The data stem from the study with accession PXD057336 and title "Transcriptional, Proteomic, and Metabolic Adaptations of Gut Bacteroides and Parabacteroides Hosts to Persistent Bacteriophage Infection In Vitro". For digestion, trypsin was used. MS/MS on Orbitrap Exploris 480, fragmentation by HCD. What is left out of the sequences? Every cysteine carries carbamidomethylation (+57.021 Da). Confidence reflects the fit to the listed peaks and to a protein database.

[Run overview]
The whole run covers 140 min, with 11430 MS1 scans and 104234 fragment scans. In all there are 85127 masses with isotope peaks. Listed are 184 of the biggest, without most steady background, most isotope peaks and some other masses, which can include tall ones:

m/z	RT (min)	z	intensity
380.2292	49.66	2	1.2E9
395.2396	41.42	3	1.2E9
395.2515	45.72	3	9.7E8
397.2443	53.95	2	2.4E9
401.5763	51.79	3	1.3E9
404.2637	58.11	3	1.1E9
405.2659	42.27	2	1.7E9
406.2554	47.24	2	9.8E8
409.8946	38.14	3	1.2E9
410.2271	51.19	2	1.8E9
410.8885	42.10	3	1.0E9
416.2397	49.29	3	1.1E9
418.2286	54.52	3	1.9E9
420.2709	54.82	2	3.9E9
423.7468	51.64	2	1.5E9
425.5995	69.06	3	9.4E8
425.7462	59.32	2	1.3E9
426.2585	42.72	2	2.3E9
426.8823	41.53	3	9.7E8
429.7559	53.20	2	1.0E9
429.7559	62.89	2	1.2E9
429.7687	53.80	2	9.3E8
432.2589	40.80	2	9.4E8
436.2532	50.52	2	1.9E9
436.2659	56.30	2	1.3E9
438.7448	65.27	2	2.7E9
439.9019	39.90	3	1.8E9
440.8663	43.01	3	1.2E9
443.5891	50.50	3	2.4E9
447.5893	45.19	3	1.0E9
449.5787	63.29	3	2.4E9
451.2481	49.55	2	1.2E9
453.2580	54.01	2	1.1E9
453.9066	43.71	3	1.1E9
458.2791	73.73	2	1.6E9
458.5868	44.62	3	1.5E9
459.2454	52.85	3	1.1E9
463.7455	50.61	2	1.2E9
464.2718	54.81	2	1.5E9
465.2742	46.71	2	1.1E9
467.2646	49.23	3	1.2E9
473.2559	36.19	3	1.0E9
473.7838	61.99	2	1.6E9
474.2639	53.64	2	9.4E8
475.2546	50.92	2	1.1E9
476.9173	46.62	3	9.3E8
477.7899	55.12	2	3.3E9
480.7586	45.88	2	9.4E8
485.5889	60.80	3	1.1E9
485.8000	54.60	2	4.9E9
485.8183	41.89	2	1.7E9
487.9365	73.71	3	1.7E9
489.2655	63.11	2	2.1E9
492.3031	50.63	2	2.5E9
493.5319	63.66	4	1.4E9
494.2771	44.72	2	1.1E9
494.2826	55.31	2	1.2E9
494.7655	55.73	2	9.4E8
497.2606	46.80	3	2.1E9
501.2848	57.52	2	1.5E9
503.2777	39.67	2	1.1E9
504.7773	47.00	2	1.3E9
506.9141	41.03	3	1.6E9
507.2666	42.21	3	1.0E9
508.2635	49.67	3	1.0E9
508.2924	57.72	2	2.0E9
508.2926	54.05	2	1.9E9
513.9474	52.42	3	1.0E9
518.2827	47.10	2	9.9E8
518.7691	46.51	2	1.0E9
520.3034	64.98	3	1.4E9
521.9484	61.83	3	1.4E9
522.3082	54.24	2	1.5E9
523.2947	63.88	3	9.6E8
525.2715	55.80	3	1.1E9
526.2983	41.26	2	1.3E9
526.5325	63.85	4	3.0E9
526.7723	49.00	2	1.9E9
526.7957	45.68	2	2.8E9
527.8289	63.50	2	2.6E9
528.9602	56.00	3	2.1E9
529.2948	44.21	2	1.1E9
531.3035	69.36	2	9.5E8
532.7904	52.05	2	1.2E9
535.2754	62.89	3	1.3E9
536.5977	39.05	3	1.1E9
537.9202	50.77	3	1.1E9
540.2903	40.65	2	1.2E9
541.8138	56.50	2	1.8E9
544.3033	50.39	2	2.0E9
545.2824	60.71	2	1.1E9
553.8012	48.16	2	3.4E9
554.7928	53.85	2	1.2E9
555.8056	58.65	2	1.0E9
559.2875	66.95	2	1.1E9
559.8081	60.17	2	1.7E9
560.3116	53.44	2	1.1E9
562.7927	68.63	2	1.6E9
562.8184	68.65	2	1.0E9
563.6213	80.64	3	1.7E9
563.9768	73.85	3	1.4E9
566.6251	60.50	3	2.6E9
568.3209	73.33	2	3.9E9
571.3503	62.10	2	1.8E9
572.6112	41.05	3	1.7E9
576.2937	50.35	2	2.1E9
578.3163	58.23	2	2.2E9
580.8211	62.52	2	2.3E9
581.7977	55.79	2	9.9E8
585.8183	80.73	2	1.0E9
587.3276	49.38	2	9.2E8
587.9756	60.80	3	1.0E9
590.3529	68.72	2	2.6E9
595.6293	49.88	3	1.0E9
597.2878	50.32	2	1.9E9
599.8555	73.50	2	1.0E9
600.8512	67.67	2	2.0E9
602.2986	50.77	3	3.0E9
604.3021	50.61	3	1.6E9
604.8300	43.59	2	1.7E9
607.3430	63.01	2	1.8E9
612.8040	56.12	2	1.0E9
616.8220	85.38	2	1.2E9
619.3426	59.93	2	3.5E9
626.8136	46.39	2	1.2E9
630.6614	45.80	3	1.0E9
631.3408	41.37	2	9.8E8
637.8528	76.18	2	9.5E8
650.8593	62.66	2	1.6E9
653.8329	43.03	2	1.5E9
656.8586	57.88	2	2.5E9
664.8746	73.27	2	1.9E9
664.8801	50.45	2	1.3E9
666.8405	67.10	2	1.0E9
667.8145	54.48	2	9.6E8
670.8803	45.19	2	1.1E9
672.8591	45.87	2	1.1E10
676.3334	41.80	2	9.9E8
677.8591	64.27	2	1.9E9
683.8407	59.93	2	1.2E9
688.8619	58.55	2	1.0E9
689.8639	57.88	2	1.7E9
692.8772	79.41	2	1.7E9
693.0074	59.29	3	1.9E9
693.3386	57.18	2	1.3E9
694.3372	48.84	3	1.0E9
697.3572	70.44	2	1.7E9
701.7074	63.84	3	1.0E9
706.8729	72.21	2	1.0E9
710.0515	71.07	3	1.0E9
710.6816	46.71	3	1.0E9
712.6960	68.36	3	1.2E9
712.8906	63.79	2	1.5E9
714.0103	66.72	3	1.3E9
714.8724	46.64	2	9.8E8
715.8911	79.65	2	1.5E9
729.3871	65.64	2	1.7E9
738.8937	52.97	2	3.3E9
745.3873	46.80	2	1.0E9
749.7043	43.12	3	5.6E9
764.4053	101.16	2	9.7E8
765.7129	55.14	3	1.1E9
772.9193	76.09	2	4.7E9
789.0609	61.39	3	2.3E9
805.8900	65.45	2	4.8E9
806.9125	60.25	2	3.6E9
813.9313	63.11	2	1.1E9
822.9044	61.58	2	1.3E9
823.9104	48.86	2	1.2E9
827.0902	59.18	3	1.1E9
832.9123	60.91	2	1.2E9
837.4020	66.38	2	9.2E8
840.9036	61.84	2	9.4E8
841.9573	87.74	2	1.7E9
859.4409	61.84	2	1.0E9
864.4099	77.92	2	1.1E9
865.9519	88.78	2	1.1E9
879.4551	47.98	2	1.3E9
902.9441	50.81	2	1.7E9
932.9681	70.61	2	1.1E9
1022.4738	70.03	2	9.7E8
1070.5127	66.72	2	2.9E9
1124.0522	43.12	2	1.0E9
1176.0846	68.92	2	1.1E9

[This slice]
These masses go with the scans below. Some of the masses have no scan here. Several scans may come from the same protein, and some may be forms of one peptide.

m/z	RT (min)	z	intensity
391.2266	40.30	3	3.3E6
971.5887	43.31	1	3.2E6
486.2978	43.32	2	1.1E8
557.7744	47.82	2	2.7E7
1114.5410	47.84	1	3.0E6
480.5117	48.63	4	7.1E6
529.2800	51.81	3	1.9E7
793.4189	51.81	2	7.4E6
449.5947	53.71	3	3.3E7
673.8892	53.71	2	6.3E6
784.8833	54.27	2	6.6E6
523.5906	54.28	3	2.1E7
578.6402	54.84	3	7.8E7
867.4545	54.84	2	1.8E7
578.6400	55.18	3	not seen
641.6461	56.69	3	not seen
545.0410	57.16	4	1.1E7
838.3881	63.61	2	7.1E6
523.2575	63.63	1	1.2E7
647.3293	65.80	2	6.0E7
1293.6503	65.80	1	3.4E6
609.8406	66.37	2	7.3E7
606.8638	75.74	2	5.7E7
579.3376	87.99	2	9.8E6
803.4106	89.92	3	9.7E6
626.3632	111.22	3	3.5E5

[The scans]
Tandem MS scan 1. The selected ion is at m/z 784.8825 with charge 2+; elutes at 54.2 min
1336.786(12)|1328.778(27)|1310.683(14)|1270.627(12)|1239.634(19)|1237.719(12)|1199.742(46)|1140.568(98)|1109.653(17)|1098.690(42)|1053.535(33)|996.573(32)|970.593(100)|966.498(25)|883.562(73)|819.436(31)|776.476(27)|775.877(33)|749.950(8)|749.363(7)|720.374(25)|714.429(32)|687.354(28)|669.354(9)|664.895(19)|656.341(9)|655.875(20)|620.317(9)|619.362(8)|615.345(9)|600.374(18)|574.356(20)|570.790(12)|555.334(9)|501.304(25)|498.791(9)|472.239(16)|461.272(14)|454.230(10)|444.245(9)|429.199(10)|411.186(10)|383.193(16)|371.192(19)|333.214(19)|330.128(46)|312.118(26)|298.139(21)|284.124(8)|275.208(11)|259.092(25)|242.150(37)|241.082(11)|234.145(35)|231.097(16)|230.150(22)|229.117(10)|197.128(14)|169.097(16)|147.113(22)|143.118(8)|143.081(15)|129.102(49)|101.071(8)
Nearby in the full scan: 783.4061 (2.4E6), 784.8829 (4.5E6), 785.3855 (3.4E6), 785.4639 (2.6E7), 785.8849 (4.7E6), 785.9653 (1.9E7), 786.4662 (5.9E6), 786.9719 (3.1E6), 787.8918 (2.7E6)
What each peak is: 147.113 (y1); 275.208 (y2); 501.304 (y4); 615.345 (y5); 819.436 (y7); 966.498 (y8); 1053.535 (y9); 1140.568 (y10); 570.790 (y10^2); 1239.634 (y11); 620.317 (y11^2); 1310.683 (y12); 259.092 (b2); 330.128 (b3); 429.199 (b4); 129.102 (y1-H2O); 241.082 (b2-H2O); 312.118 (b3-H2O); 411.186 (b4-H2O); 231.097 (a2); 775.877 (p-H2O^2)
Sequence: EEAVSSFGFNPEKK (secure, 99%)
Probably co-isolated: AAVETKSPVILQVSK, charge 2, m/z 785.46; its peaks: 143.081 (b2); 234.145 (y2); 242.150 (b3); 333.214 (y3); 371.192 (b4); 461.272 (y4); 472.239 (b5); 574.356 (y5); 883.562 (y8); 970.593 (y9); 996.573 (b10); 1098.690 (y10); 1109.653 (b11); 1199.742 (y11); 1237.719 (b12); 1328.778 (y12); 1336.786 (b13)

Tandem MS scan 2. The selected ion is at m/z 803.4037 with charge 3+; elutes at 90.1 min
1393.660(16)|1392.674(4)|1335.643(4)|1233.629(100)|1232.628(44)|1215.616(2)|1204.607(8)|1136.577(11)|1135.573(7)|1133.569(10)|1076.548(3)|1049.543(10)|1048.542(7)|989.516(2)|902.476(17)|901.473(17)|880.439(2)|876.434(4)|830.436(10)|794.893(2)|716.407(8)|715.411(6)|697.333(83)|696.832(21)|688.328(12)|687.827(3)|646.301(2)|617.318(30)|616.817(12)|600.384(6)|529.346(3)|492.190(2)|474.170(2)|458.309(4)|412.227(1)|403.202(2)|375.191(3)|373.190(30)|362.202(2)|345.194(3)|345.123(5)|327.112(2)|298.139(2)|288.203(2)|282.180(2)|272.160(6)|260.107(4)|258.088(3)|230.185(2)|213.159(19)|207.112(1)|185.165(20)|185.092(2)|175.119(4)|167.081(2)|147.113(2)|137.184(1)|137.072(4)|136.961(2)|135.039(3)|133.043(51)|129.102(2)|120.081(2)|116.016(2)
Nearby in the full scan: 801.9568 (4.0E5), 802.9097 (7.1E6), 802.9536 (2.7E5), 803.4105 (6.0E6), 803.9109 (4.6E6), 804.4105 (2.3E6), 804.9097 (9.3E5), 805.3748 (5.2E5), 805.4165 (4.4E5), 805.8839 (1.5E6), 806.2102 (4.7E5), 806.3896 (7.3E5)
What each peak is: 147.113 (y1); 362.202 (y3); 646.301 (b7); 129.102 (y1-H2O); 1204.607 (p^2)
Sequence: VAGMMGVPTLIQEQNSYAGVTNK (uncertain, 60%) or none of these (uncertain, 40%)
Probably co-isolated: IVCPSFADDAAGLLR, charge 2, m/z 802.91; its peaks: 175.119 (y1); 213.159 (b2); 288.203 (y2); 373.190 (b3); 458.309 (y4); 529.346 (y5); 600.384 (y6); 715.411 (y7); 830.436 (y8); 901.473 (y9); 1048.542 (y10); 1135.573 (y11); 1232.628 (y12)

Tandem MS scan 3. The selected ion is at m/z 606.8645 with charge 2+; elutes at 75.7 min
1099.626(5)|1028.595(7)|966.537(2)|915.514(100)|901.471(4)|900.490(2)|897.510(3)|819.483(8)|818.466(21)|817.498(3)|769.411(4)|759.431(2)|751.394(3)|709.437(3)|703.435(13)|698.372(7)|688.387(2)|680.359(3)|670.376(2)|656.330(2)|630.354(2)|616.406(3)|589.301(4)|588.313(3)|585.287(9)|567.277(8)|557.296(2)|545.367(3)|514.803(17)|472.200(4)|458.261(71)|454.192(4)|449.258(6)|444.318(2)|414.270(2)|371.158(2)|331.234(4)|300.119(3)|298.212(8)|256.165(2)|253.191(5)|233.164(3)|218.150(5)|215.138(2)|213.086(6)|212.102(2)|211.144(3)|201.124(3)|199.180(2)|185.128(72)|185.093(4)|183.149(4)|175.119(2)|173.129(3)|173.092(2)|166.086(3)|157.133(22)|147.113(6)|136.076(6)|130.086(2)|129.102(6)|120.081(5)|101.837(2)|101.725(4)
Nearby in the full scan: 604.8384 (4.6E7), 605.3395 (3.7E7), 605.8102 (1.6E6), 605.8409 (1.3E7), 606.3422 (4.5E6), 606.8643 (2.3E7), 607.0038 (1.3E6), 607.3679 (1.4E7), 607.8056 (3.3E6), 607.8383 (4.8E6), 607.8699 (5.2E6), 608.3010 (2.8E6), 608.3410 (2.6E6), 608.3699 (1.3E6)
What each peak is: 147.113 (y1); 218.150 (y2); 331.234 (y3); 444.318 (y4); 545.367 (y5); 616.406 (y6); 703.435 (y7); 818.466 (y8); 915.514 (y9); 458.261 (y9^2); 1028.595 (y10); 514.803 (y10^2); 1099.626 (y11); 185.128 (b2); 298.212 (b3); 769.411 (b8); 129.102 (y1-H2O); 130.086 (y1-NH3); 201.124 (y2-NH3); 897.510 (y9-H2O); 449.258 (y9-H2O^2); 751.394 (b8-H2O); 157.133 (a2); 173.092 (internal AT); 183.149 (internal LP-CO); 185.093 (internal PD-CO); 211.144 (internal LP); 213.086 (internal PD); 215.138 (internal TI); 300.119 (internal PDS); 371.158 (internal PDSA); 585.287 (internal PDSATI)
Sequence: LALPDSATIIAK (secure, 99%)

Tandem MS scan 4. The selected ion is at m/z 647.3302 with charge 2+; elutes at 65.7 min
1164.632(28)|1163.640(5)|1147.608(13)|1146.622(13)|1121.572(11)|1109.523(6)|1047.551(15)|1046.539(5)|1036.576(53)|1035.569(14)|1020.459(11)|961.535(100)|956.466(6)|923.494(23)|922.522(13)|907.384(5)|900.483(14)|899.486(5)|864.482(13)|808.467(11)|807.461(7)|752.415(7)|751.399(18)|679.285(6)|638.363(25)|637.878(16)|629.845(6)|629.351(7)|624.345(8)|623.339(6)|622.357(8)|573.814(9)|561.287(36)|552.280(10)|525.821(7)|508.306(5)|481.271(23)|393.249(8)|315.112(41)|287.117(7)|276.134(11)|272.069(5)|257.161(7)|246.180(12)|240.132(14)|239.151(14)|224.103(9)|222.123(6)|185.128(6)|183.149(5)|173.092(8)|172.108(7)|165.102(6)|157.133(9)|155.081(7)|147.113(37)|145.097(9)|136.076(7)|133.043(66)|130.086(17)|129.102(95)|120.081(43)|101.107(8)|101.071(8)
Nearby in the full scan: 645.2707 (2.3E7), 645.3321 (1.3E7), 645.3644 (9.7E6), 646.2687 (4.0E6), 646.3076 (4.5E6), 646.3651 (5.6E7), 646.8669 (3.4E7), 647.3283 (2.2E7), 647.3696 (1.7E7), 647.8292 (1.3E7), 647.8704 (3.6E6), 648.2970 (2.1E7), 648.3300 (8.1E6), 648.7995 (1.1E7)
What each peak is: 147.113 (y1); 622.357 (y5); 751.399 (y6); 864.482 (y7); 961.535 (y8); 481.271 (y8^2); 1121.572 (y9); 561.287 (y9^2); 173.092 (b2); 129.102 (y1-H2O); 130.086 (y1-NH3); 552.280 (y9-H2O^2); 155.081 (b2-H2O); 315.112 (b3-H2O); 145.097 (a2); 101.107 (Imm-K); 120.081 (Imm-F); 133.043 (Imm-C(cam))
Sequence: ATCPIENTFLK (secure, 99%)
Probably co-isolated: KQLDALTEFVK, charge 2, m/z 646.36; its peaks: 246.180 (y2); 257.161 (b2); 393.249 (y3); 623.339 (y5); 807.461 (y7); 899.486 (b8); 1035.569 (y9)

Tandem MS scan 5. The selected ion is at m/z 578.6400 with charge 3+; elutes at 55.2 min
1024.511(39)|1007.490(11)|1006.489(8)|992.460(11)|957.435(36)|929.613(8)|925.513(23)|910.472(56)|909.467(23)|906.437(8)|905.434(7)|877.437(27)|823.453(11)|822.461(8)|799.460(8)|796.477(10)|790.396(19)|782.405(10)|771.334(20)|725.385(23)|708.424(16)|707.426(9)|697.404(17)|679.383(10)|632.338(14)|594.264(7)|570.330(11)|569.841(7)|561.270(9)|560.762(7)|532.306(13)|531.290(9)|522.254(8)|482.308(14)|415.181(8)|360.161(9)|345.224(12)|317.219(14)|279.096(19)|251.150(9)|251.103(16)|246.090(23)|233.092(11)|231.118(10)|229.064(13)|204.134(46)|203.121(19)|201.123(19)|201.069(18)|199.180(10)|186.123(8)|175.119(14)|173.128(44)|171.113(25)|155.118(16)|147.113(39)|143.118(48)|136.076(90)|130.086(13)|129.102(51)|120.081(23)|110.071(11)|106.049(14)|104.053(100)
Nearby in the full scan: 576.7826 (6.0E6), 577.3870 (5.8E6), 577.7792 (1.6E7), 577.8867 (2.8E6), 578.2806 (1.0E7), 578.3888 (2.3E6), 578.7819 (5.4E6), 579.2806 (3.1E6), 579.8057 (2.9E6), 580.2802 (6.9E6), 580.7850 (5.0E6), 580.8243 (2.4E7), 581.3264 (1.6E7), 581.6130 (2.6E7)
What each peak is: 147.113 (y1); 532.306 (y5); 679.383 (y6); 909.467 (y8); 725.385 (y13^2); 782.405 (y14^2); 171.113 (b2); 129.102 (y1-H2O); 130.086 (y1-NH3); 1006.489 (y9-H2O); 143.118 (a2); 120.081 (Imm-F)
Sequence: AVNPSIKDTEFASNIK (probable, 90%)

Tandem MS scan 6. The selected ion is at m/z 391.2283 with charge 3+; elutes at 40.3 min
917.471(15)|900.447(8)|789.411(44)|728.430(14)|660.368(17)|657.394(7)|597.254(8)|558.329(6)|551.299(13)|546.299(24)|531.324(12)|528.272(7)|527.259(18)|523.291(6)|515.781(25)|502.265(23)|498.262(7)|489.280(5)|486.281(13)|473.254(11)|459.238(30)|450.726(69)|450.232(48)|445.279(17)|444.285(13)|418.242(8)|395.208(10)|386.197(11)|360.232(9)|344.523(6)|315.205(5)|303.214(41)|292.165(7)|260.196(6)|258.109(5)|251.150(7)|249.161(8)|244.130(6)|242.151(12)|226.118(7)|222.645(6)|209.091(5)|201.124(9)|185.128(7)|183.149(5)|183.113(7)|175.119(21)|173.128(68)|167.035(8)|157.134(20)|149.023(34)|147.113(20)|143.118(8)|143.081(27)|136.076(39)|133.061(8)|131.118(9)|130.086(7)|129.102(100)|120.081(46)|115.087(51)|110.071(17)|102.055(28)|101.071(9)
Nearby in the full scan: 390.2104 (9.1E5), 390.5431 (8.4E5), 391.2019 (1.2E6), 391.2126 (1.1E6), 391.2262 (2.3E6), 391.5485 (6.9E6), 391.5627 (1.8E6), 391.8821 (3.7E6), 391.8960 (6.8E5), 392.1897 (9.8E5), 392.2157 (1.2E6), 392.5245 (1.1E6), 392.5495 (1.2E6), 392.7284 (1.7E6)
What each peak is: 147.113 (y1); 260.196 (y2); 444.285 (y4); 222.645 (y4^2); 558.329 (y5); 657.394 (y6); 728.430 (y7); 486.281 (y9^2); 201.124 (b2); 129.102 (y1-H2O); 130.086 (y1-NH3); 183.113 (b2-H2O); 173.128 (a2)
Sequence: SIDKAVNPSIK (secure, 99%)
Probably co-isolated: AAIQEELDKR, charge 3, m/z 391.55; its peaks: 143.081 (b2); 175.119 (y1); 303.214 (y2); 418.242 (y3); 531.324 (y4); 660.368 (y5); 789.411 (y6); 917.471 (y7)

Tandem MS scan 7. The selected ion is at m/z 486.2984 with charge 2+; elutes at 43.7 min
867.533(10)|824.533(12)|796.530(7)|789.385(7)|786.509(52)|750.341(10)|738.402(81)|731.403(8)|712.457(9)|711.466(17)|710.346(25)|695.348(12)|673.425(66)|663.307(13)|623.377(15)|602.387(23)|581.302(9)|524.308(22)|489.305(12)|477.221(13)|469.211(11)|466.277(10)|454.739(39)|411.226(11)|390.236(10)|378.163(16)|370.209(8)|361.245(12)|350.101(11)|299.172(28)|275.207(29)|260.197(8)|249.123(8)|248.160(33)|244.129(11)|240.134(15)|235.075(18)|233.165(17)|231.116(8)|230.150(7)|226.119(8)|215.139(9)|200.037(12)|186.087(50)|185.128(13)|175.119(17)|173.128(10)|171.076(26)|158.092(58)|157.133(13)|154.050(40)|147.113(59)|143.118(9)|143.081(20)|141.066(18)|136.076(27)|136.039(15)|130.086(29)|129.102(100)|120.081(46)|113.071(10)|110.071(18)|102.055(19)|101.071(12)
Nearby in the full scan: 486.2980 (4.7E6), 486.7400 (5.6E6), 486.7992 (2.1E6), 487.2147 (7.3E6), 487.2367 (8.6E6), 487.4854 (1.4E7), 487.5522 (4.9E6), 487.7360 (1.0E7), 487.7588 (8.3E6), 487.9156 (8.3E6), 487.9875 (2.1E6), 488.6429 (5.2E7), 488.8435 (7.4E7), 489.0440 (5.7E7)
What each peak is: 147.113 (y1); 275.207 (y2); 390.236 (y3); 489.305 (y4); 602.387 (y5); 673.425 (y6); 786.509 (y7); 186.087 (b2); 299.172 (b3); 370.209 (b4); 129.102 (y1-H2O); 130.086 (y1-NH3); 158.092 (a2)
Sequence: NALALVDKK (secure, 99%)
Probably co-isolated: SM[Oxidation]DVYITK, charge 2, m/z 486.74; its peaks: 235.075 (b2); 248.160 (y2); 350.101 (b3); 361.245 (y3); 524.308 (y4); 623.377 (y5); 738.402 (y6)

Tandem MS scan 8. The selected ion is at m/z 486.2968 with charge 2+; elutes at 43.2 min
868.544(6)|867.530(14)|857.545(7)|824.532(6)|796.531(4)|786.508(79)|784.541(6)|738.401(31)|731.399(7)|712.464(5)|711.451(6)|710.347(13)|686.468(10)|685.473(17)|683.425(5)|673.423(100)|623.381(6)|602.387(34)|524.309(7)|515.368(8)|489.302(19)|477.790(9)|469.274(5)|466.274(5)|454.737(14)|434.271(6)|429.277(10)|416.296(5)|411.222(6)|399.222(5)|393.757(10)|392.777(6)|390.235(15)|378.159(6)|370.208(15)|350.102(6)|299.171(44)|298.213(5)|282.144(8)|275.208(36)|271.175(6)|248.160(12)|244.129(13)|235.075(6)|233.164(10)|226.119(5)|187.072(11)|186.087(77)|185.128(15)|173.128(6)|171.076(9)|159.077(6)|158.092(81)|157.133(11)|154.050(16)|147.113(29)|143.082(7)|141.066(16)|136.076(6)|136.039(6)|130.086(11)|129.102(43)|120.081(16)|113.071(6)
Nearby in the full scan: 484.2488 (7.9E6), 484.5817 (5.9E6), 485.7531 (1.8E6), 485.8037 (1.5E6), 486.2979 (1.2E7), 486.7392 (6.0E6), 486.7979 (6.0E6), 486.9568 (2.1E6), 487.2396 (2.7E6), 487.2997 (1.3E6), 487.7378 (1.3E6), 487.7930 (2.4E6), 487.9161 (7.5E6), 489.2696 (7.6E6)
The same precursor as scan 7 and at about the same time. The peaks in common include that scan's b4, y1, y2, y3, y4, y5, y6 and y7.
What each peak is: 147.113 (y1); 275.208 (y2); 390.235 (y3); 489.302 (y4); 602.387 (y5); 673.423 (y6); 786.508 (y7); 393.757 (y7^2); 857.545 (y8); 429.277 (y8^2); 186.087 (b2); 299.171 (b3); 370.208 (b4); 129.102 (y1-H2O); 130.086 (y1-NH3); 282.144 (b3-NH3); 158.092 (a2); 271.175 (a3); 157.133 (internal AL-CO); 185.128 (internal AL); 244.129 (internal DK); 298.213 (internal LAL); 399.222 (internal ALVD)
Sequence: NALALVDKK (secure, 99%)
Probably co-isolated: SM[Oxidation]DVYITK, charge 2, m/z 486.74; its peaks: 235.075 (b2); 248.160 (y2); 350.102 (b3); 524.309 (y4); 623.381 (y5); 738.401 (y6)

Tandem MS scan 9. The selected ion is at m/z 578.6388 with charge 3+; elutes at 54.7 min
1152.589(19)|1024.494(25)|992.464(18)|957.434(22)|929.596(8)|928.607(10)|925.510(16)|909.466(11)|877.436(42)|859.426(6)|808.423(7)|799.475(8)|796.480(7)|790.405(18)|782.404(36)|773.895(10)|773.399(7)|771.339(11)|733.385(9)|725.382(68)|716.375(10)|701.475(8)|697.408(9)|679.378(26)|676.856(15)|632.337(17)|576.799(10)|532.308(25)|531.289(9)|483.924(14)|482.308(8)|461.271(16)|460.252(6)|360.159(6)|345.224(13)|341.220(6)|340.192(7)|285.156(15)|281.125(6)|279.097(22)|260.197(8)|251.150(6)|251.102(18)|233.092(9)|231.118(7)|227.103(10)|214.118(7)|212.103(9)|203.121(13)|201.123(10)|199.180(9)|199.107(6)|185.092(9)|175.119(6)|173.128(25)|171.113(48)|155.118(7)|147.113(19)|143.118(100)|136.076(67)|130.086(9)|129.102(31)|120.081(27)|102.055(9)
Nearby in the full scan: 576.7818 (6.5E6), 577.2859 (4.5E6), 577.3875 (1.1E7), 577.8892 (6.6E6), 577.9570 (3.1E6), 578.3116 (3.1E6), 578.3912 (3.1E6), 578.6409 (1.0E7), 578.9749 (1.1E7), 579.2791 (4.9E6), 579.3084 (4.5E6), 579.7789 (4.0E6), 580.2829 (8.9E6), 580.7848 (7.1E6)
The same precursor as scan 5 and at about the same time. Recurring here: that scan's b2, y1, y5, y6, y8, y13^2 and y14^2.
What each peak is: 147.113 (y1); 260.197 (y2); 461.271 (y4); 532.308 (y5); 679.378 (y6); 340.192 (y6^2); 808.423 (y7); 909.466 (y8); 1024.494 (y9); 1152.589 (y10); 576.799 (y10^2); 676.856 (y12^2); 725.382 (y13^2); 483.924 (y13^3); 782.404 (y14^2); 171.113 (b2); 285.156 (b3); 129.102 (y1-H2O); 130.086 (y1-NH3); 790.405 (y7-H2O); 716.375 (y13-H2O^2); 773.399 (y14-H2O^2); 773.895 (y14-NH3^2); 143.118 (a2); 173.128 (internal SI-CO); 185.092 (internal PS); 201.123 (internal SI); 212.103 (internal NP); 214.118 (internal VN); 102.055 (Imm-E); 120.081 (Imm-F)
Sequence: AVNPSIKDTEFASNIK (secure, 99%)

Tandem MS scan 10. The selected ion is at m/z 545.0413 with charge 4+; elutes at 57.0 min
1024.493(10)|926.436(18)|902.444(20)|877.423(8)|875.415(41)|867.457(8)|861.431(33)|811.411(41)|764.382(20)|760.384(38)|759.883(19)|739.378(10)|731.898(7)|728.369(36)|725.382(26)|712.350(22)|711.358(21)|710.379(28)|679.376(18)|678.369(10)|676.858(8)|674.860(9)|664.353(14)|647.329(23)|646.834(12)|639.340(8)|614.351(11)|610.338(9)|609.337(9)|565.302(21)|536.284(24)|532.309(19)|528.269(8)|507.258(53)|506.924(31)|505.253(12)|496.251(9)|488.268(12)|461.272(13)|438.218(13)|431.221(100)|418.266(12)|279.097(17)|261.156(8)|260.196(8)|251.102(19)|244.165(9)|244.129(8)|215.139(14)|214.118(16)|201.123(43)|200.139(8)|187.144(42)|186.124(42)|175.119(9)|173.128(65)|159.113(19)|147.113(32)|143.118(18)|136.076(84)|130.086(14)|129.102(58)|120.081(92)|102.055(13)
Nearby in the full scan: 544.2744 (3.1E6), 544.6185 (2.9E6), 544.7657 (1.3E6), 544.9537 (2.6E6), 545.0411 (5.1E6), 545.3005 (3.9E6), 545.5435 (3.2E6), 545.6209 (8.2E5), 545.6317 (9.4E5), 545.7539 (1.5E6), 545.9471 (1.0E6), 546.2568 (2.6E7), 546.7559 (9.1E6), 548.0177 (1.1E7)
Against scan 5, the neutral mass is about 443.24 Da heavier. Recurring here: scan 5's y1, y5, y6 and y13^2. Shifted by that mass: that scan's b2 to 614.351 (b6 here).
What each peak is: 147.113 (y1); 260.196 (y2); 461.272 (y4); 532.309 (y5); 679.376 (y6); 1024.493 (y9); 676.858 (y12^2); 725.382 (y13^2); 867.457 (y16^2); 201.123 (b2); 614.351 (b6); 129.102 (y1-H2O); 130.086 (y1-NH3); 710.379 (b7-H2O); 173.128 (a2); 102.055 (Imm-E); 120.081 (Imm-F)
Sequence: SIDKAVNPSIKDTEFASNIK (secure, 99%)

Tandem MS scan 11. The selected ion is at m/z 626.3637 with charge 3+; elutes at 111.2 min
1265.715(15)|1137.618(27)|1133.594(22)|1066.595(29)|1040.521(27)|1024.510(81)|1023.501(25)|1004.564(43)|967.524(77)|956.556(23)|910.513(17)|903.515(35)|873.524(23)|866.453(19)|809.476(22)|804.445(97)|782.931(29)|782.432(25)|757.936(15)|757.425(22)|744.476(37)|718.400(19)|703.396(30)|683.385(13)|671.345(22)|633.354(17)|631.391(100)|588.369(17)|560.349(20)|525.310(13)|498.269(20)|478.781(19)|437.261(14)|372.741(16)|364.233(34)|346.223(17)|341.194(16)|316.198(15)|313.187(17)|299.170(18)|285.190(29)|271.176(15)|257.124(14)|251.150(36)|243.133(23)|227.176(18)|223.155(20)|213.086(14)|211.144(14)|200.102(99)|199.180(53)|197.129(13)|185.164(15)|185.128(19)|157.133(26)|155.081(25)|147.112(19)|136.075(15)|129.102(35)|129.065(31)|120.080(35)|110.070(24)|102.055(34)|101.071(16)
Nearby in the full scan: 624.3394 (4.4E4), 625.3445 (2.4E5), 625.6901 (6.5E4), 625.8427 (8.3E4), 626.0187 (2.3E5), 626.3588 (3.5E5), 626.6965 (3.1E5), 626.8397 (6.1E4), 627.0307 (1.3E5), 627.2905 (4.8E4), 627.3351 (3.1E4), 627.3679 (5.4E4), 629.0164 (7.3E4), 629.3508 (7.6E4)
What each peak is: 147.112 (y1); 588.369 (y5); 703.396 (y6); 804.445 (y7); 903.515 (y8); 1004.564 (y9); 1133.594 (y10); 757.425 (y14^2); 251.150 (b2); 364.233 (b3); 560.349 (b5); 631.391 (b6); 316.198 (b6^2); 744.476 (b7); 372.741 (b7^2); 873.524 (b8); 437.261 (b8^2); 129.102 (y1-H2O); 346.223 (b3-H2O); 956.556 (b9-H2O); 478.781 (b9-H2O^2); 223.155 (a2); 102.055 (Imm-E); 110.070 (Imm-H)
Sequence: HLIPVALETVTDAEKLK (secure, 99%)
Probably co-isolated: GAAIGAAVGAAVGTGAGVAIGHK, charge 3, m/z 626.02; its peaks: 129.065 (b2); 200.102 (b3); 313.187 (b4); 341.194 (y3); 525.310 (y5); 910.513 (y10); 967.524 (y11); 1066.595 (y12)

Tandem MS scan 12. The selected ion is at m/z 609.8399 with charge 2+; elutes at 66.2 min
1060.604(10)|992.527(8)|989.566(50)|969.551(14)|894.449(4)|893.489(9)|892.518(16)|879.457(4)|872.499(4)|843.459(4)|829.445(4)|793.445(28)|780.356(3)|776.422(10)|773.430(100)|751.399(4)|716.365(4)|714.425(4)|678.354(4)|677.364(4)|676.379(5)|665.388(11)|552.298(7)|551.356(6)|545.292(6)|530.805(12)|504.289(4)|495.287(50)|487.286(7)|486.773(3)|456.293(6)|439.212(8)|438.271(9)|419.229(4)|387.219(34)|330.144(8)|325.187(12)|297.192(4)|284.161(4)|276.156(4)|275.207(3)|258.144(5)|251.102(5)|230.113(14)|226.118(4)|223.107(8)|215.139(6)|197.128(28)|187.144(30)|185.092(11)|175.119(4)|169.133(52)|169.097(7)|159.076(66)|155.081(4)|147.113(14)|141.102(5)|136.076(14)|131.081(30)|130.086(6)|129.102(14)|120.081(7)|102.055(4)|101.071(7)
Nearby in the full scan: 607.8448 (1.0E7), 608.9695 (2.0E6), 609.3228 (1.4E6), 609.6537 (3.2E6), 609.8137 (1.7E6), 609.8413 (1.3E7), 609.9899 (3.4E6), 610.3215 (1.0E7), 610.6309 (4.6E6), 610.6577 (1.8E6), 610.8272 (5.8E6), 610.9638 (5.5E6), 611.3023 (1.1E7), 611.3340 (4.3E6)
What each peak is: 147.113 (y1); 276.156 (y2); 552.298 (y4); 665.388 (y5); 793.445 (y6); 892.518 (y7); 989.566 (y8); 495.287 (y8^2); 1060.604 (y9); 530.805 (y9^2); 159.076 (b2); 230.113 (b3); 129.102 (y1-H2O); 130.086 (y1-NH3); 258.144 (y2-H2O); 776.422 (y6-NH3); 486.773 (y8-NH3^2); 131.081 (a2); 141.102 (internal AP-CO); 169.097 (internal AP); 169.133 (internal PV-CO); 197.128 (internal PV); 325.187 (internal PVQ); 438.271 (internal PVQL); 551.356 (internal PVQLL); 101.071 (Imm-Q); 102.055 (Imm-E); 136.076 (Imm-Y)
Sequence: SAAPVQLLYEK (secure, 99%)
Probably co-isolated: YSPVPGYPALR, charge 2, m/z 610.33; its peaks: 175.119 (y1); 251.102 (b2); 456.293 (y4); 676.379 (y6); 773.430 (y7); 872.499 (y8); 969.551 (y9)

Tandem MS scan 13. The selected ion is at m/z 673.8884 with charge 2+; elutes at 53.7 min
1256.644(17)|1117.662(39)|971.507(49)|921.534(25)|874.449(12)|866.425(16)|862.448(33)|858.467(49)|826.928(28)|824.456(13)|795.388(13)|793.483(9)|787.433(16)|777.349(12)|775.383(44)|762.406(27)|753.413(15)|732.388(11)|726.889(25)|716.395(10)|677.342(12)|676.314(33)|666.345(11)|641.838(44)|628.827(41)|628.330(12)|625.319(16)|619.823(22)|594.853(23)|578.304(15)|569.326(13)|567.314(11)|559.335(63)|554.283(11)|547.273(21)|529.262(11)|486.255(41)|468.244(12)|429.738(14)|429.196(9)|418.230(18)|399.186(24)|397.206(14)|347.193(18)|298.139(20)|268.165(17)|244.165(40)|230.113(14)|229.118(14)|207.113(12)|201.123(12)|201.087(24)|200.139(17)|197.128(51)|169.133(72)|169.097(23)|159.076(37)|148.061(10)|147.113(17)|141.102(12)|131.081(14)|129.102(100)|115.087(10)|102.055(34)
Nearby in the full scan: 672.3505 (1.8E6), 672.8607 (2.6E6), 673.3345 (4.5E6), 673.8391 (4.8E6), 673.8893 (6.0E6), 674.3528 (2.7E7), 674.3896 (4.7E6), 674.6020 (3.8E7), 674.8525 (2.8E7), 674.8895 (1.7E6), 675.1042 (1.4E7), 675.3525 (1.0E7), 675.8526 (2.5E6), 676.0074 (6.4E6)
Compared with scan 12, the neutral mass is about 128.10 Da heavier. Recurring here: that scan's b2, b3 and y1. Moved by the same mass, divided by the ion's charge: that scan's y5 to 793.483 (y6 here), y6 to 921.534 (y7 here), y8 to 1117.662 (y9 here), y8^2 to 559.335 (y9^2 here), y9^2 to 594.853 (y10^2 here).
What each peak is: 147.113 (y1); 567.314 (y4); 793.483 (y6); 921.534 (y7); 1117.662 (y9); 559.335 (y9^2); 594.853 (y10^2); 159.076 (b2); 230.113 (b3); 129.102 (y1-H2O); 131.081 (a2); 102.055 (Imm-E)
Sequence: SAAPVQLLYEKK (secure, 99%)

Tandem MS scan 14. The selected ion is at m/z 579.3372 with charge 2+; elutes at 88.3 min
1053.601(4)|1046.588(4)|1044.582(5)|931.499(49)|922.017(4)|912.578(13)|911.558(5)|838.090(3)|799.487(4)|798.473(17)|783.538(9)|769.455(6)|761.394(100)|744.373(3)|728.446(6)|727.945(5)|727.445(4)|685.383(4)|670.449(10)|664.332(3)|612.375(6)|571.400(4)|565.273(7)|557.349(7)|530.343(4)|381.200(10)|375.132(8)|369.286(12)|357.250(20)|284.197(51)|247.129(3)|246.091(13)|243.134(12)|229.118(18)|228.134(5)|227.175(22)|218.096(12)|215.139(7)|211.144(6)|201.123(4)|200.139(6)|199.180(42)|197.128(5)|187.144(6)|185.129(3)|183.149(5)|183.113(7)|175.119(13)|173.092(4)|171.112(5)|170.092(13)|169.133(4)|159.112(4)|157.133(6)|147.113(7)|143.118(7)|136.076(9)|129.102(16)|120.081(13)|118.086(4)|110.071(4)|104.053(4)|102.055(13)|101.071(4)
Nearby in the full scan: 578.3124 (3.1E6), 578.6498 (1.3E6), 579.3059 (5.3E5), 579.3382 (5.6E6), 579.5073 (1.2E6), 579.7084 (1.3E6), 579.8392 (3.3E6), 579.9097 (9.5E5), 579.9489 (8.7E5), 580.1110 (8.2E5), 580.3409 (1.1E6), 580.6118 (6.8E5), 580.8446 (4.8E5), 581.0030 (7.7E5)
What each peak is: 175.119 (y1); 565.273 (y5); 761.394 (y7); 381.200 (y7^2); 931.499 (y9); 1044.582 (y10); 227.175 (b2); 284.197 (b3); 744.373 (y7-NH3); 199.180 (a2); 143.118 (internal IG-CO); 169.133 (internal PV-CO); 171.112 (internal IG); 183.149 (internal LP-CO); 197.128 (internal PV); 211.144 (internal LP); 228.134 (internal VAG); 120.081 (Imm-F)
Sequence: IIGLPVAGFDR (secure, 99%)

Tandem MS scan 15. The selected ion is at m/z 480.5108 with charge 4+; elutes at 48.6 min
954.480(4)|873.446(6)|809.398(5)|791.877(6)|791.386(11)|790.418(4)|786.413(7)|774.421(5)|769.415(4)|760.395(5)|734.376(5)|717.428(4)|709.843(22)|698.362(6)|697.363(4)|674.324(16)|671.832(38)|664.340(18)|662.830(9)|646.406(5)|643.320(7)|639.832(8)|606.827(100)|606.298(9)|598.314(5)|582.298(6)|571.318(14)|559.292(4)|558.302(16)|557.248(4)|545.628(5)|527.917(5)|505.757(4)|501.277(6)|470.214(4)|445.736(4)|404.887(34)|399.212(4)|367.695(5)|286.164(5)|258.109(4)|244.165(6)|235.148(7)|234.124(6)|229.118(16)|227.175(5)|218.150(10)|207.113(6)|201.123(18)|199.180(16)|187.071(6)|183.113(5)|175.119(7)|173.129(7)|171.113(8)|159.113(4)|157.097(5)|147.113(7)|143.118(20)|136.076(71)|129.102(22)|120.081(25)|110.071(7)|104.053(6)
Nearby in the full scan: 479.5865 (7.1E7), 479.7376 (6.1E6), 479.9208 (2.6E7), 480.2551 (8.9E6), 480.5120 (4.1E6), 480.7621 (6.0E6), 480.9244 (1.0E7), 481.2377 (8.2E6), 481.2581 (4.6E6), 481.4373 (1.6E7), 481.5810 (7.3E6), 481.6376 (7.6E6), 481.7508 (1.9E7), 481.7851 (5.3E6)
Relative to scan 5, this peptide measures about 185.12 Da heavier. Shared peaks include that scan's b2 and y1. Moved by the same mass: scan 5's y5 to 717.428 (y7 here).
What each peak is: 147.113 (y1); 717.428 (y7); 769.415 (y14^2); 545.628 (y15^3); 171.113 (b2); 129.102 (y1-H2O); 671.832 (b13-H2O^2); 143.118 (a2); 120.081 (Imm-F)
Sequence: AVNPSIKDTEFASNIKGK (uncertain, 55%) or none of these (uncertain, 45%)

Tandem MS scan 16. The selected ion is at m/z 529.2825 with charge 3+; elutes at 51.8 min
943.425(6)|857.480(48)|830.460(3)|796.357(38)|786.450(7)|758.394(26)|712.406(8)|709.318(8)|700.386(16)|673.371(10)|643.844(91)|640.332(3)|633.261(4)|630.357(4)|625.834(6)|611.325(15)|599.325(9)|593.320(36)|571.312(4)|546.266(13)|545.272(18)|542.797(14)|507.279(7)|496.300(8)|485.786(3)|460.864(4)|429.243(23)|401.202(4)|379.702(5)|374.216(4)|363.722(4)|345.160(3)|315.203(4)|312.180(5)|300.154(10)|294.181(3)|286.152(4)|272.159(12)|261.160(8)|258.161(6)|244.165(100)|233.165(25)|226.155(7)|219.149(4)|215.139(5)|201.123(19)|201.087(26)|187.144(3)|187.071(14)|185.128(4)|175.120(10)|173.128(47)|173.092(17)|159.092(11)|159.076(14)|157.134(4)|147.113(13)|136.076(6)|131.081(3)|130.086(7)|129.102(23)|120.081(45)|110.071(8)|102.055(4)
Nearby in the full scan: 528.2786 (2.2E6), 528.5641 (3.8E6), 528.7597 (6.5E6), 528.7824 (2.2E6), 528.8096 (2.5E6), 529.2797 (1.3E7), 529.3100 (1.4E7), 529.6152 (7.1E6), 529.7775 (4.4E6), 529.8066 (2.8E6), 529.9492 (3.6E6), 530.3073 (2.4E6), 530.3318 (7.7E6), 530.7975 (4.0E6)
What each peak is: 175.120 (y1); 363.722 (y6^2); 507.279 (y9^2); 542.797 (y10^2); 593.320 (y11^2); 643.844 (y12^2); 700.386 (y13^2); 187.071 (b2); 300.154 (b3); 401.202 (b4); 159.076 (a2); 272.159 (a3); 102.055 (Imm-E)
Sequence: DAITTATGEAIRNPR (secure, 99%)
Probably co-isolated: LFSYGDAQR, charge 2, m/z 528.76; its peaks: 261.160 (b2); 374.216 (y3); 546.266 (y5); 796.357 (y7); 943.425 (y8)

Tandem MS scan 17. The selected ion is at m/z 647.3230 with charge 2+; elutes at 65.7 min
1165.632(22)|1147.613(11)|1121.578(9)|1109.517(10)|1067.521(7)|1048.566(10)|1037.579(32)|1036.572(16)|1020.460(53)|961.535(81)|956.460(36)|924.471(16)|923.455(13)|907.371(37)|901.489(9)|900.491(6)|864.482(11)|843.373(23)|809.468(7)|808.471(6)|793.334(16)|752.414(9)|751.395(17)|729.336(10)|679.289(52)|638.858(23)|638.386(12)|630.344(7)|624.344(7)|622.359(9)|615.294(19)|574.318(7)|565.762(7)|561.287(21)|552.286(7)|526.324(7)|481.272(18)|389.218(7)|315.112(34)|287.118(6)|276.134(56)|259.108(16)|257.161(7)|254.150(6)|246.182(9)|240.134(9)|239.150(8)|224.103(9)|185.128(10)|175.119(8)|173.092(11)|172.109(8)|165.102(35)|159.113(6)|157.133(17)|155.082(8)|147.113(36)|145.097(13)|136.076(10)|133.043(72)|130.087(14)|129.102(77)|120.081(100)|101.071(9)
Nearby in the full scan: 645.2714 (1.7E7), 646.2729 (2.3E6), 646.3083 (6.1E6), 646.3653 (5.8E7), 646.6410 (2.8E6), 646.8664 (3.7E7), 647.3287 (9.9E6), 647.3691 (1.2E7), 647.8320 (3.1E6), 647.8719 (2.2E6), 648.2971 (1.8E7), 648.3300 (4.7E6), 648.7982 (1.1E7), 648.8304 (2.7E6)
The same precursor as scan 4 and at about the same time. Recurring here: scan 4's b2, y1, y5, y6, y7, y8, y8^2 and y9^2.
What each peak is: 147.113 (y1); 622.359 (y5); 751.395 (y6); 864.482 (y7); 961.535 (y8); 481.272 (y8^2); 561.287 (y9^2); 173.092 (b2); 129.102 (y1-H2O); 130.087 (y1-NH3); 552.286 (y9-H2O^2); 155.082 (b2-H2O); 315.112 (b3-H2O); 145.097 (a2); 120.081 (Imm-F); 133.043 (Imm-C(cam))
Sequence: ATCPIENTFLK (probable, 90%)
Probably co-isolated: FQLNNPMM[Oxidation]ER, charge 2, m/z 648.30; its peaks: 175.119 (y1); 276.134 (b2); 389.218 (b3); 679.289 (y5); 793.334 (y6); 907.371 (y7); 1020.460 (y8)

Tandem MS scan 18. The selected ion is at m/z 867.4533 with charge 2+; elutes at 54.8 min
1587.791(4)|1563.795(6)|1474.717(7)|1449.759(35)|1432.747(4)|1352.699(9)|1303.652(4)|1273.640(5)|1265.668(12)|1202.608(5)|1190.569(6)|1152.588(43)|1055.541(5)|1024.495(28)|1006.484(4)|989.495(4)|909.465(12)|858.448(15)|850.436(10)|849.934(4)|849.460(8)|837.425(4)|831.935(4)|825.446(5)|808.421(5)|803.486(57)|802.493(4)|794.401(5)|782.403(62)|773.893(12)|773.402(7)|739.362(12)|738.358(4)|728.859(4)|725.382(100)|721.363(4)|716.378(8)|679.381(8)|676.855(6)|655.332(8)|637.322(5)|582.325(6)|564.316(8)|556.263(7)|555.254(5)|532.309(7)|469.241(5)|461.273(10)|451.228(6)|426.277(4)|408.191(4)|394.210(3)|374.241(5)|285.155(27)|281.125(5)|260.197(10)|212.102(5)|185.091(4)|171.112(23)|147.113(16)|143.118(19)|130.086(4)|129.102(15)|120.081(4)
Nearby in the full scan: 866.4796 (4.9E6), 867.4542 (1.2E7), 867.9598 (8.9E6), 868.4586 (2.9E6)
Same neutral mass as scan 9, in a different charge state and at about the same time. Shared peaks include that scan's y6, y7, y8, y9, y10, y12^2, y13^2 and y14^2.
What each peak is: 147.113 (y1); 260.197 (y2); 374.241 (y3); 461.273 (y4); 532.309 (y5); 679.381 (y6); 808.421 (y7); 909.465 (y8); 1024.495 (y9); 1152.588 (y10); 1265.668 (y11); 1352.699 (y12); 676.855 (y12^2); 1449.759 (y13); 725.382 (y13^2); 1563.795 (y14); 782.403 (y14^2); 831.935 (y15^2); 171.112 (b2); 285.155 (b3); 469.241 (b5); 582.325 (b6); 825.446 (b8); 1055.541 (b10); 1202.608 (b11); 1273.640 (b12); 637.322 (b12^2); 1474.717 (b14); 1587.791 (b15); 794.401 (b15^2); 129.102 (y1-H2O); 130.086 (y1-NH3); 1006.484 (y9-H2O); 1432.747 (y13-NH3); 716.378 (y13-H2O^2); 773.402 (y14-H2O^2); 773.893 (y14-NH3^2); 451.228 (b5-H2O); 564.316 (b6-H2O); 728.859 (b14-H2O^2); 143.118 (a2); 858.448 (p-H2O^2); 185.091 (internal PS); 212.102 (internal NP); 120.081 (Imm-F)
Sequence: AVNPSIKDTEFASNIK (secure, 99%)

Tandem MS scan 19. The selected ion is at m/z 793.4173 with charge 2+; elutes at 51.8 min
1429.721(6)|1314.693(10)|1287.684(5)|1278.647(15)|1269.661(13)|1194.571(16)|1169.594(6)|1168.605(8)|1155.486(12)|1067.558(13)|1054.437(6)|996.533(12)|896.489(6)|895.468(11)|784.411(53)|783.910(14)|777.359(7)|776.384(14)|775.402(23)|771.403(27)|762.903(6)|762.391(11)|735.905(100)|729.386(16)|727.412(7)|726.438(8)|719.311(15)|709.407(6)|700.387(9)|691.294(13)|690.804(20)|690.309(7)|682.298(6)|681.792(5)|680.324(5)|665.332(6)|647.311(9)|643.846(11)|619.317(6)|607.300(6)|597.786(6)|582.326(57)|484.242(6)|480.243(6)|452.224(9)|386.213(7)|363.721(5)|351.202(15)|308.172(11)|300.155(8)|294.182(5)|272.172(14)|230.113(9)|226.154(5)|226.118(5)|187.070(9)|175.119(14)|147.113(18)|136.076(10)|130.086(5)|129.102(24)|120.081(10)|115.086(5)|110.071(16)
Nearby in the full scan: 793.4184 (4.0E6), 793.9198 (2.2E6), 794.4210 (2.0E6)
Same neutral mass as scan 16, at another charge and at about the same time. The peaks in common include scan 16's b2, b3, y1, y12^2 and y13^2.
What each peak is: 175.119 (y1); 272.172 (y2); 386.213 (y3); 726.438 (y6); 643.846 (y12^2); 700.387 (y13^2); 735.905 (y14^2); 187.070 (b2); 300.155 (b3); 709.407 (y6-NH3); 895.468 (y8-NH3); 996.533 (y9-NH3); 1067.558 (y10-NH3); 1168.605 (y11-NH3); 1269.661 (y12-NH3); 484.242 (b5-H2O); 784.411 (p-H2O^2); 230.113 (internal ATG)
Sequence: DAITTATGEAIRNPR (secure, 99%)

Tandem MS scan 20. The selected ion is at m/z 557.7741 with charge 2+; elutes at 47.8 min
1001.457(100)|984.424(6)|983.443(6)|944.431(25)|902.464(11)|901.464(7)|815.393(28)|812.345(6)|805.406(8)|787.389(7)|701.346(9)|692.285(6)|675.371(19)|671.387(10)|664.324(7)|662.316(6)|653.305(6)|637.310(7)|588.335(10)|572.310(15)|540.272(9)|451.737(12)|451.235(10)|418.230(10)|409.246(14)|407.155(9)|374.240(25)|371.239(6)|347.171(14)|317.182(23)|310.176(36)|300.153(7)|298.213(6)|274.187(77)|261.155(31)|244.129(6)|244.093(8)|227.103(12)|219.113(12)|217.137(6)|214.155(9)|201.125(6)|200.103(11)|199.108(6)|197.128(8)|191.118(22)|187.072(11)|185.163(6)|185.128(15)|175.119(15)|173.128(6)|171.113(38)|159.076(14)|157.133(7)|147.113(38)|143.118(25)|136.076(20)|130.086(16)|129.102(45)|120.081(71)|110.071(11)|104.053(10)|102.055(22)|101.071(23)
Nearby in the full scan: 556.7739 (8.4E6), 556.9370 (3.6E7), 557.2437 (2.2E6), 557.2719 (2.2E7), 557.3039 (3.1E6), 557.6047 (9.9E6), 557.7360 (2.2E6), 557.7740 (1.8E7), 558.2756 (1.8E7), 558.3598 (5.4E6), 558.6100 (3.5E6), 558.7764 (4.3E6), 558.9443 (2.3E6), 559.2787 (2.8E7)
What each peak is: 147.113 (y1); 310.176 (y2); 409.246 (y3); 572.310 (y4); 701.346 (y5); 815.393 (y6); 944.431 (y7); 1001.457 (y8); 171.113 (b2); 300.153 (b3); 129.102 (y1-H2O); 130.086 (y1-NH3); 983.443 (y8-H2O); 984.424 (y8-NH3); 143.118 (a2); 407.155 (internal NEY); 102.055 (Imm-E); 136.076 (Imm-Y)
Sequence: LGENEYVYK (secure, 99%)

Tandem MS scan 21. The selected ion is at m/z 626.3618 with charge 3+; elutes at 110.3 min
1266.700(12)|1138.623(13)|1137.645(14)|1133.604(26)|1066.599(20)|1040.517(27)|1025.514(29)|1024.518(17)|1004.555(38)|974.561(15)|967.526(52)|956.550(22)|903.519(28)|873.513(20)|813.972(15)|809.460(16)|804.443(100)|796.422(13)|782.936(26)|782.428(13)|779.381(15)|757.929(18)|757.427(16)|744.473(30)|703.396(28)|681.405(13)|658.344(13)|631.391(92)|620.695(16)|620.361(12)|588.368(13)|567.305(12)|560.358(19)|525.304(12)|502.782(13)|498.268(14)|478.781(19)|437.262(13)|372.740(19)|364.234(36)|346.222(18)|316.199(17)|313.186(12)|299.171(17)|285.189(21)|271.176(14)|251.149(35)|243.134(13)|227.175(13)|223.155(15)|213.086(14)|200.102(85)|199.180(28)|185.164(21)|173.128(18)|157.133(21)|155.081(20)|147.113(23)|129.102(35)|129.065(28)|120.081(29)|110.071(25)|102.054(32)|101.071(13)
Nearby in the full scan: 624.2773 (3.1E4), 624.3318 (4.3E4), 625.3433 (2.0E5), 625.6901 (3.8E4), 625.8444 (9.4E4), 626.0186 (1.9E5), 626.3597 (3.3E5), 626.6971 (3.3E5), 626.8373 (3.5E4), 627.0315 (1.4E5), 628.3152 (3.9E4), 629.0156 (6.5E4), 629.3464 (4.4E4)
The same precursor as scan 11. Shared peaks include that scan's y1, y5, y6, y7, y8, y9, y10 and y14^2.
What each peak is: 147.113 (y1); 588.368 (y5); 703.396 (y6); 804.443 (y7); 903.519 (y8); 1004.555 (y9); 502.782 (y9^2); 1133.604 (y10); 567.305 (y10^2); 757.427 (y14^2); 813.972 (y15^2); 251.149 (b2); 364.234 (b3); 560.358 (b5); 631.391 (b6); 316.199 (b6^2); 744.473 (b7); 372.740 (b7^2); 873.513 (b8); 437.262 (b8^2); 974.561 (b9); 129.102 (y1-H2O); 346.222 (b3-H2O); 956.550 (b9-H2O); 478.781 (b9-H2O^2); 223.155 (a2); 620.361 (p-H2O^3); 620.695 (p-NH3^3); 199.180 (internal LI-CO); 227.175 (internal LI); 243.134 (internal LE); 102.054 (Imm-E); 110.071 (Imm-H); 757.929 (y14^2+i)
Sequence: HLIPVALETVTDAEKLK (secure, 99%)
Probably co-isolated: GAAIGAAVGAAVGTGAGVAIGHK, charge 3, m/z 626.02; its peaks: 129.065 (b2); 200.102 (b3); 313.186 (b4); 681.405 (y7); 809.460 (y9); 967.526 (y11); 1066.599 (y12)

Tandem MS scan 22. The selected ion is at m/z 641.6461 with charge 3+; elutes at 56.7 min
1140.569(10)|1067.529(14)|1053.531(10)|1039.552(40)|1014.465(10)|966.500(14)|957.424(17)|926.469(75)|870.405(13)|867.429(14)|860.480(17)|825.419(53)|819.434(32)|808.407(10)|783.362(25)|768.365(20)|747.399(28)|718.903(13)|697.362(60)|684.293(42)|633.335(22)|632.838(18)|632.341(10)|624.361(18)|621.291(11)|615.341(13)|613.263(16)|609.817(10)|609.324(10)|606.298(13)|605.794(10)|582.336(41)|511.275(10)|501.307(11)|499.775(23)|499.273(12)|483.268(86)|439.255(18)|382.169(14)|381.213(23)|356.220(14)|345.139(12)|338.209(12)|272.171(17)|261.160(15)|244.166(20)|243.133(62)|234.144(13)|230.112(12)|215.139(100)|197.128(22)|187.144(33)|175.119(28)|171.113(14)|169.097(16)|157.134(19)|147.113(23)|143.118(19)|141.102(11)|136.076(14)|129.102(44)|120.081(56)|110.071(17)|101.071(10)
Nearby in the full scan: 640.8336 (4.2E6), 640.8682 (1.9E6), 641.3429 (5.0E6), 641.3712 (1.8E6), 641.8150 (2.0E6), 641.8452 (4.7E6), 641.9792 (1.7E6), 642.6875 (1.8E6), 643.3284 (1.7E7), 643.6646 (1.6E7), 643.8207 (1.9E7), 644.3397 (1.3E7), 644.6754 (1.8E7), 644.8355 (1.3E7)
Compared with scan 1, this peptide measures about 354.17 Da heavier. Recurring here: scan 1's y1, y4, y5, y7, y8, y9 and y10. Shifted by that mass: scan 1's b2 to 613.263 (b5 here), b3 to 684.293 (b6 here), b4 to 783.362 (b7 here).
What each peak is: 147.113 (y1); 501.307 (y4); 615.341 (y5); 819.434 (y7); 966.500 (y8); 1053.531 (y9); 1140.569 (y10); 613.263 (b5); 684.293 (b6); 783.362 (b7); 870.405 (b8); 957.424 (b9); 129.102 (y1-H2O); 101.071 (Imm-Q); 120.081 (Imm-F)
Sequence: [Gln->pyro-Glu]-QSREEAVSSFGFNPEKK (secure, 99%)
Probably co-isolated: APVM[Oxidation]VFSGTNSR, charge 2, m/z 641.32; its peaks: 169.097 (b2); 175.119 (y1); 621.291 (y6); 768.365 (y7); 867.429 (y8); 1014.465 (y9)

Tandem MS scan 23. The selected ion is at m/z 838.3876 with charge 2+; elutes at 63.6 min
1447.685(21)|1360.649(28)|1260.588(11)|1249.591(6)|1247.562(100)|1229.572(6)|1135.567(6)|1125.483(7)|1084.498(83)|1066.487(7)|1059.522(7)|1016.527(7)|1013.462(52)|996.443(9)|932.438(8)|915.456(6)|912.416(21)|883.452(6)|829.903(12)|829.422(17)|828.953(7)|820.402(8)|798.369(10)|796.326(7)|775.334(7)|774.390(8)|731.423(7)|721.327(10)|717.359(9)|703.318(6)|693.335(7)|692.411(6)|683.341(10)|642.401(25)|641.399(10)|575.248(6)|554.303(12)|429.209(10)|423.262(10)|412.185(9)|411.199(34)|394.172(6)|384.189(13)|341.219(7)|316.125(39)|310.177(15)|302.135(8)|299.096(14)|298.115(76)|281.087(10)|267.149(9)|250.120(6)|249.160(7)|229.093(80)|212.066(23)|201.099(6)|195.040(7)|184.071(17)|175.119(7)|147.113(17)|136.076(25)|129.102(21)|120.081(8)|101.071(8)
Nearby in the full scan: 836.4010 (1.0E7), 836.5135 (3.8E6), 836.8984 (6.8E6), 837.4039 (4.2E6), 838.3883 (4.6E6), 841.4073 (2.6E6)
What each peak is: 147.113 (y1); 310.177 (y2); 423.262 (y3); 554.303 (y4); 683.341 (y5); 798.369 (y6); 912.416 (y7); 1013.462 (y8); 1084.498 (y9); 1247.562 (y10); 1360.649 (y11); 1447.685 (y12); 229.093 (b2); 316.125 (b3); 429.209 (b4); 129.102 (y1-H2O); 996.443 (y8-NH3); 1066.487 (y9-H2O); 212.066 (b2-NH3); 298.115 (b3-H2O); 299.096 (b3-NH3); 411.199 (b4-H2O); 412.185 (b4-NH3); 575.248 (b5-NH3); 201.099 (a2); 136.076 (Imm-Y)
Sequence: NNSLYATNDEMLYK (secure, 99%)

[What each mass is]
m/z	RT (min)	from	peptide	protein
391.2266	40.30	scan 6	SIDKAVNPSIK	DUF4836 family protein (A0AB37ME90)
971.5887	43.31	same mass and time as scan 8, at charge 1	NALALVDKK	murG
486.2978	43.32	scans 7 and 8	NALALVDKK	murG
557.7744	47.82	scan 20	LGENEYVYK	DUF4836 family protein (A0AB37ME90)
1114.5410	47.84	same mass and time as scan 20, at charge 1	LGENEYVYK	DUF4836 family protein (A0AB37ME90)
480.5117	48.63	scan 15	AVNPSIKDTEFASNIKGK (uncertain)	DUF4836 family protein (A0AB37ME90), if the peptide is right
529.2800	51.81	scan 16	DAITTATGEAIRNPR	murG
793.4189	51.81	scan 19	DAITTATGEAIRNPR	murG
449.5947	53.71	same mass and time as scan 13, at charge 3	SAAPVQLLYEKK	DUF4836 family protein (A0AB37ME90)
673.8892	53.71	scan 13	SAAPVQLLYEKK	DUF4836 family protein (A0AB37ME90)
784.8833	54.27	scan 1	EEAVSSFGFNPEKK	murG
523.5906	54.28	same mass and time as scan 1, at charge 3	EEAVSSFGFNPEKK	murG
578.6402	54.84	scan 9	AVNPSIKDTEFASNIK	DUF4836 family protein (A0AB37ME90)
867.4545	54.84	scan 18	AVNPSIKDTEFASNIK	DUF4836 family protein (A0AB37ME90)
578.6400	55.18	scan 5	AVNPSIKDTEFASNIK	DUF4836 family protein (A0AB37ME90)
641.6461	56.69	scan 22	[Gln->pyro-Glu]-QSREEAVSSFGFNPEKK	murG
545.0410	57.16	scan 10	SIDKAVNPSIKDTEFASNIK	DUF4836 family protein (A0AB37ME90)
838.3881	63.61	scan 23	NNSLYATNDEMLYK	DUF4836 family protein (A0AB37ME90)
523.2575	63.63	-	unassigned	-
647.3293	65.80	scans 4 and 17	ATCPIENTFLK	DUF4836 family protein (A0AB37ME90)
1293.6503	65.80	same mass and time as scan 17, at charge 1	ATCPIENTFLK	DUF4836 family protein (A0AB37ME90)
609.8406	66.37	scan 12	SAAPVQLLYEK	DUF4836 family protein (A0AB37ME90)
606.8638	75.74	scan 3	LALPDSATIIAK	murG
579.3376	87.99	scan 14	IIGLPVAGFDR	murG
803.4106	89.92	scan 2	VAGMMGVPTLIQEQNSYAGVTNK (uncertain)	murG, if the peptide is right
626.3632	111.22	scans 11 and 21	HLIPVALETVTDAEKLK	murG

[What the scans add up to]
- Scans 1, 3, 7, 8, 11, 14, 16, 19, 21 and 22: 7 peptides of UDP-N-acetylglucosamine--N-acetylmuramyl-(pentapeptide) pyrophosphoryl-undecaprenol N-acetylglucosamine transferase (murG, A0A6N2X2G0, Bacteroides intestinalis). These scans cover residues 61-71, 180-196, 243-257, 318-326, 339-355 and 364-375 of its 385 residues. Scan 2 may belong here too.
- Scans 4, 5, 6, 9, 10, 12, 13, 17, 18, 20 and 23: 8 peptides of DUF4836 family protein (DWZ32_06560, A0AB37ME90, Bacteroides intestinalis). These scans cover residues 275-285, 360-371, 385-393 and 405-438 of its 518 residues. Scan 15 may belong here too.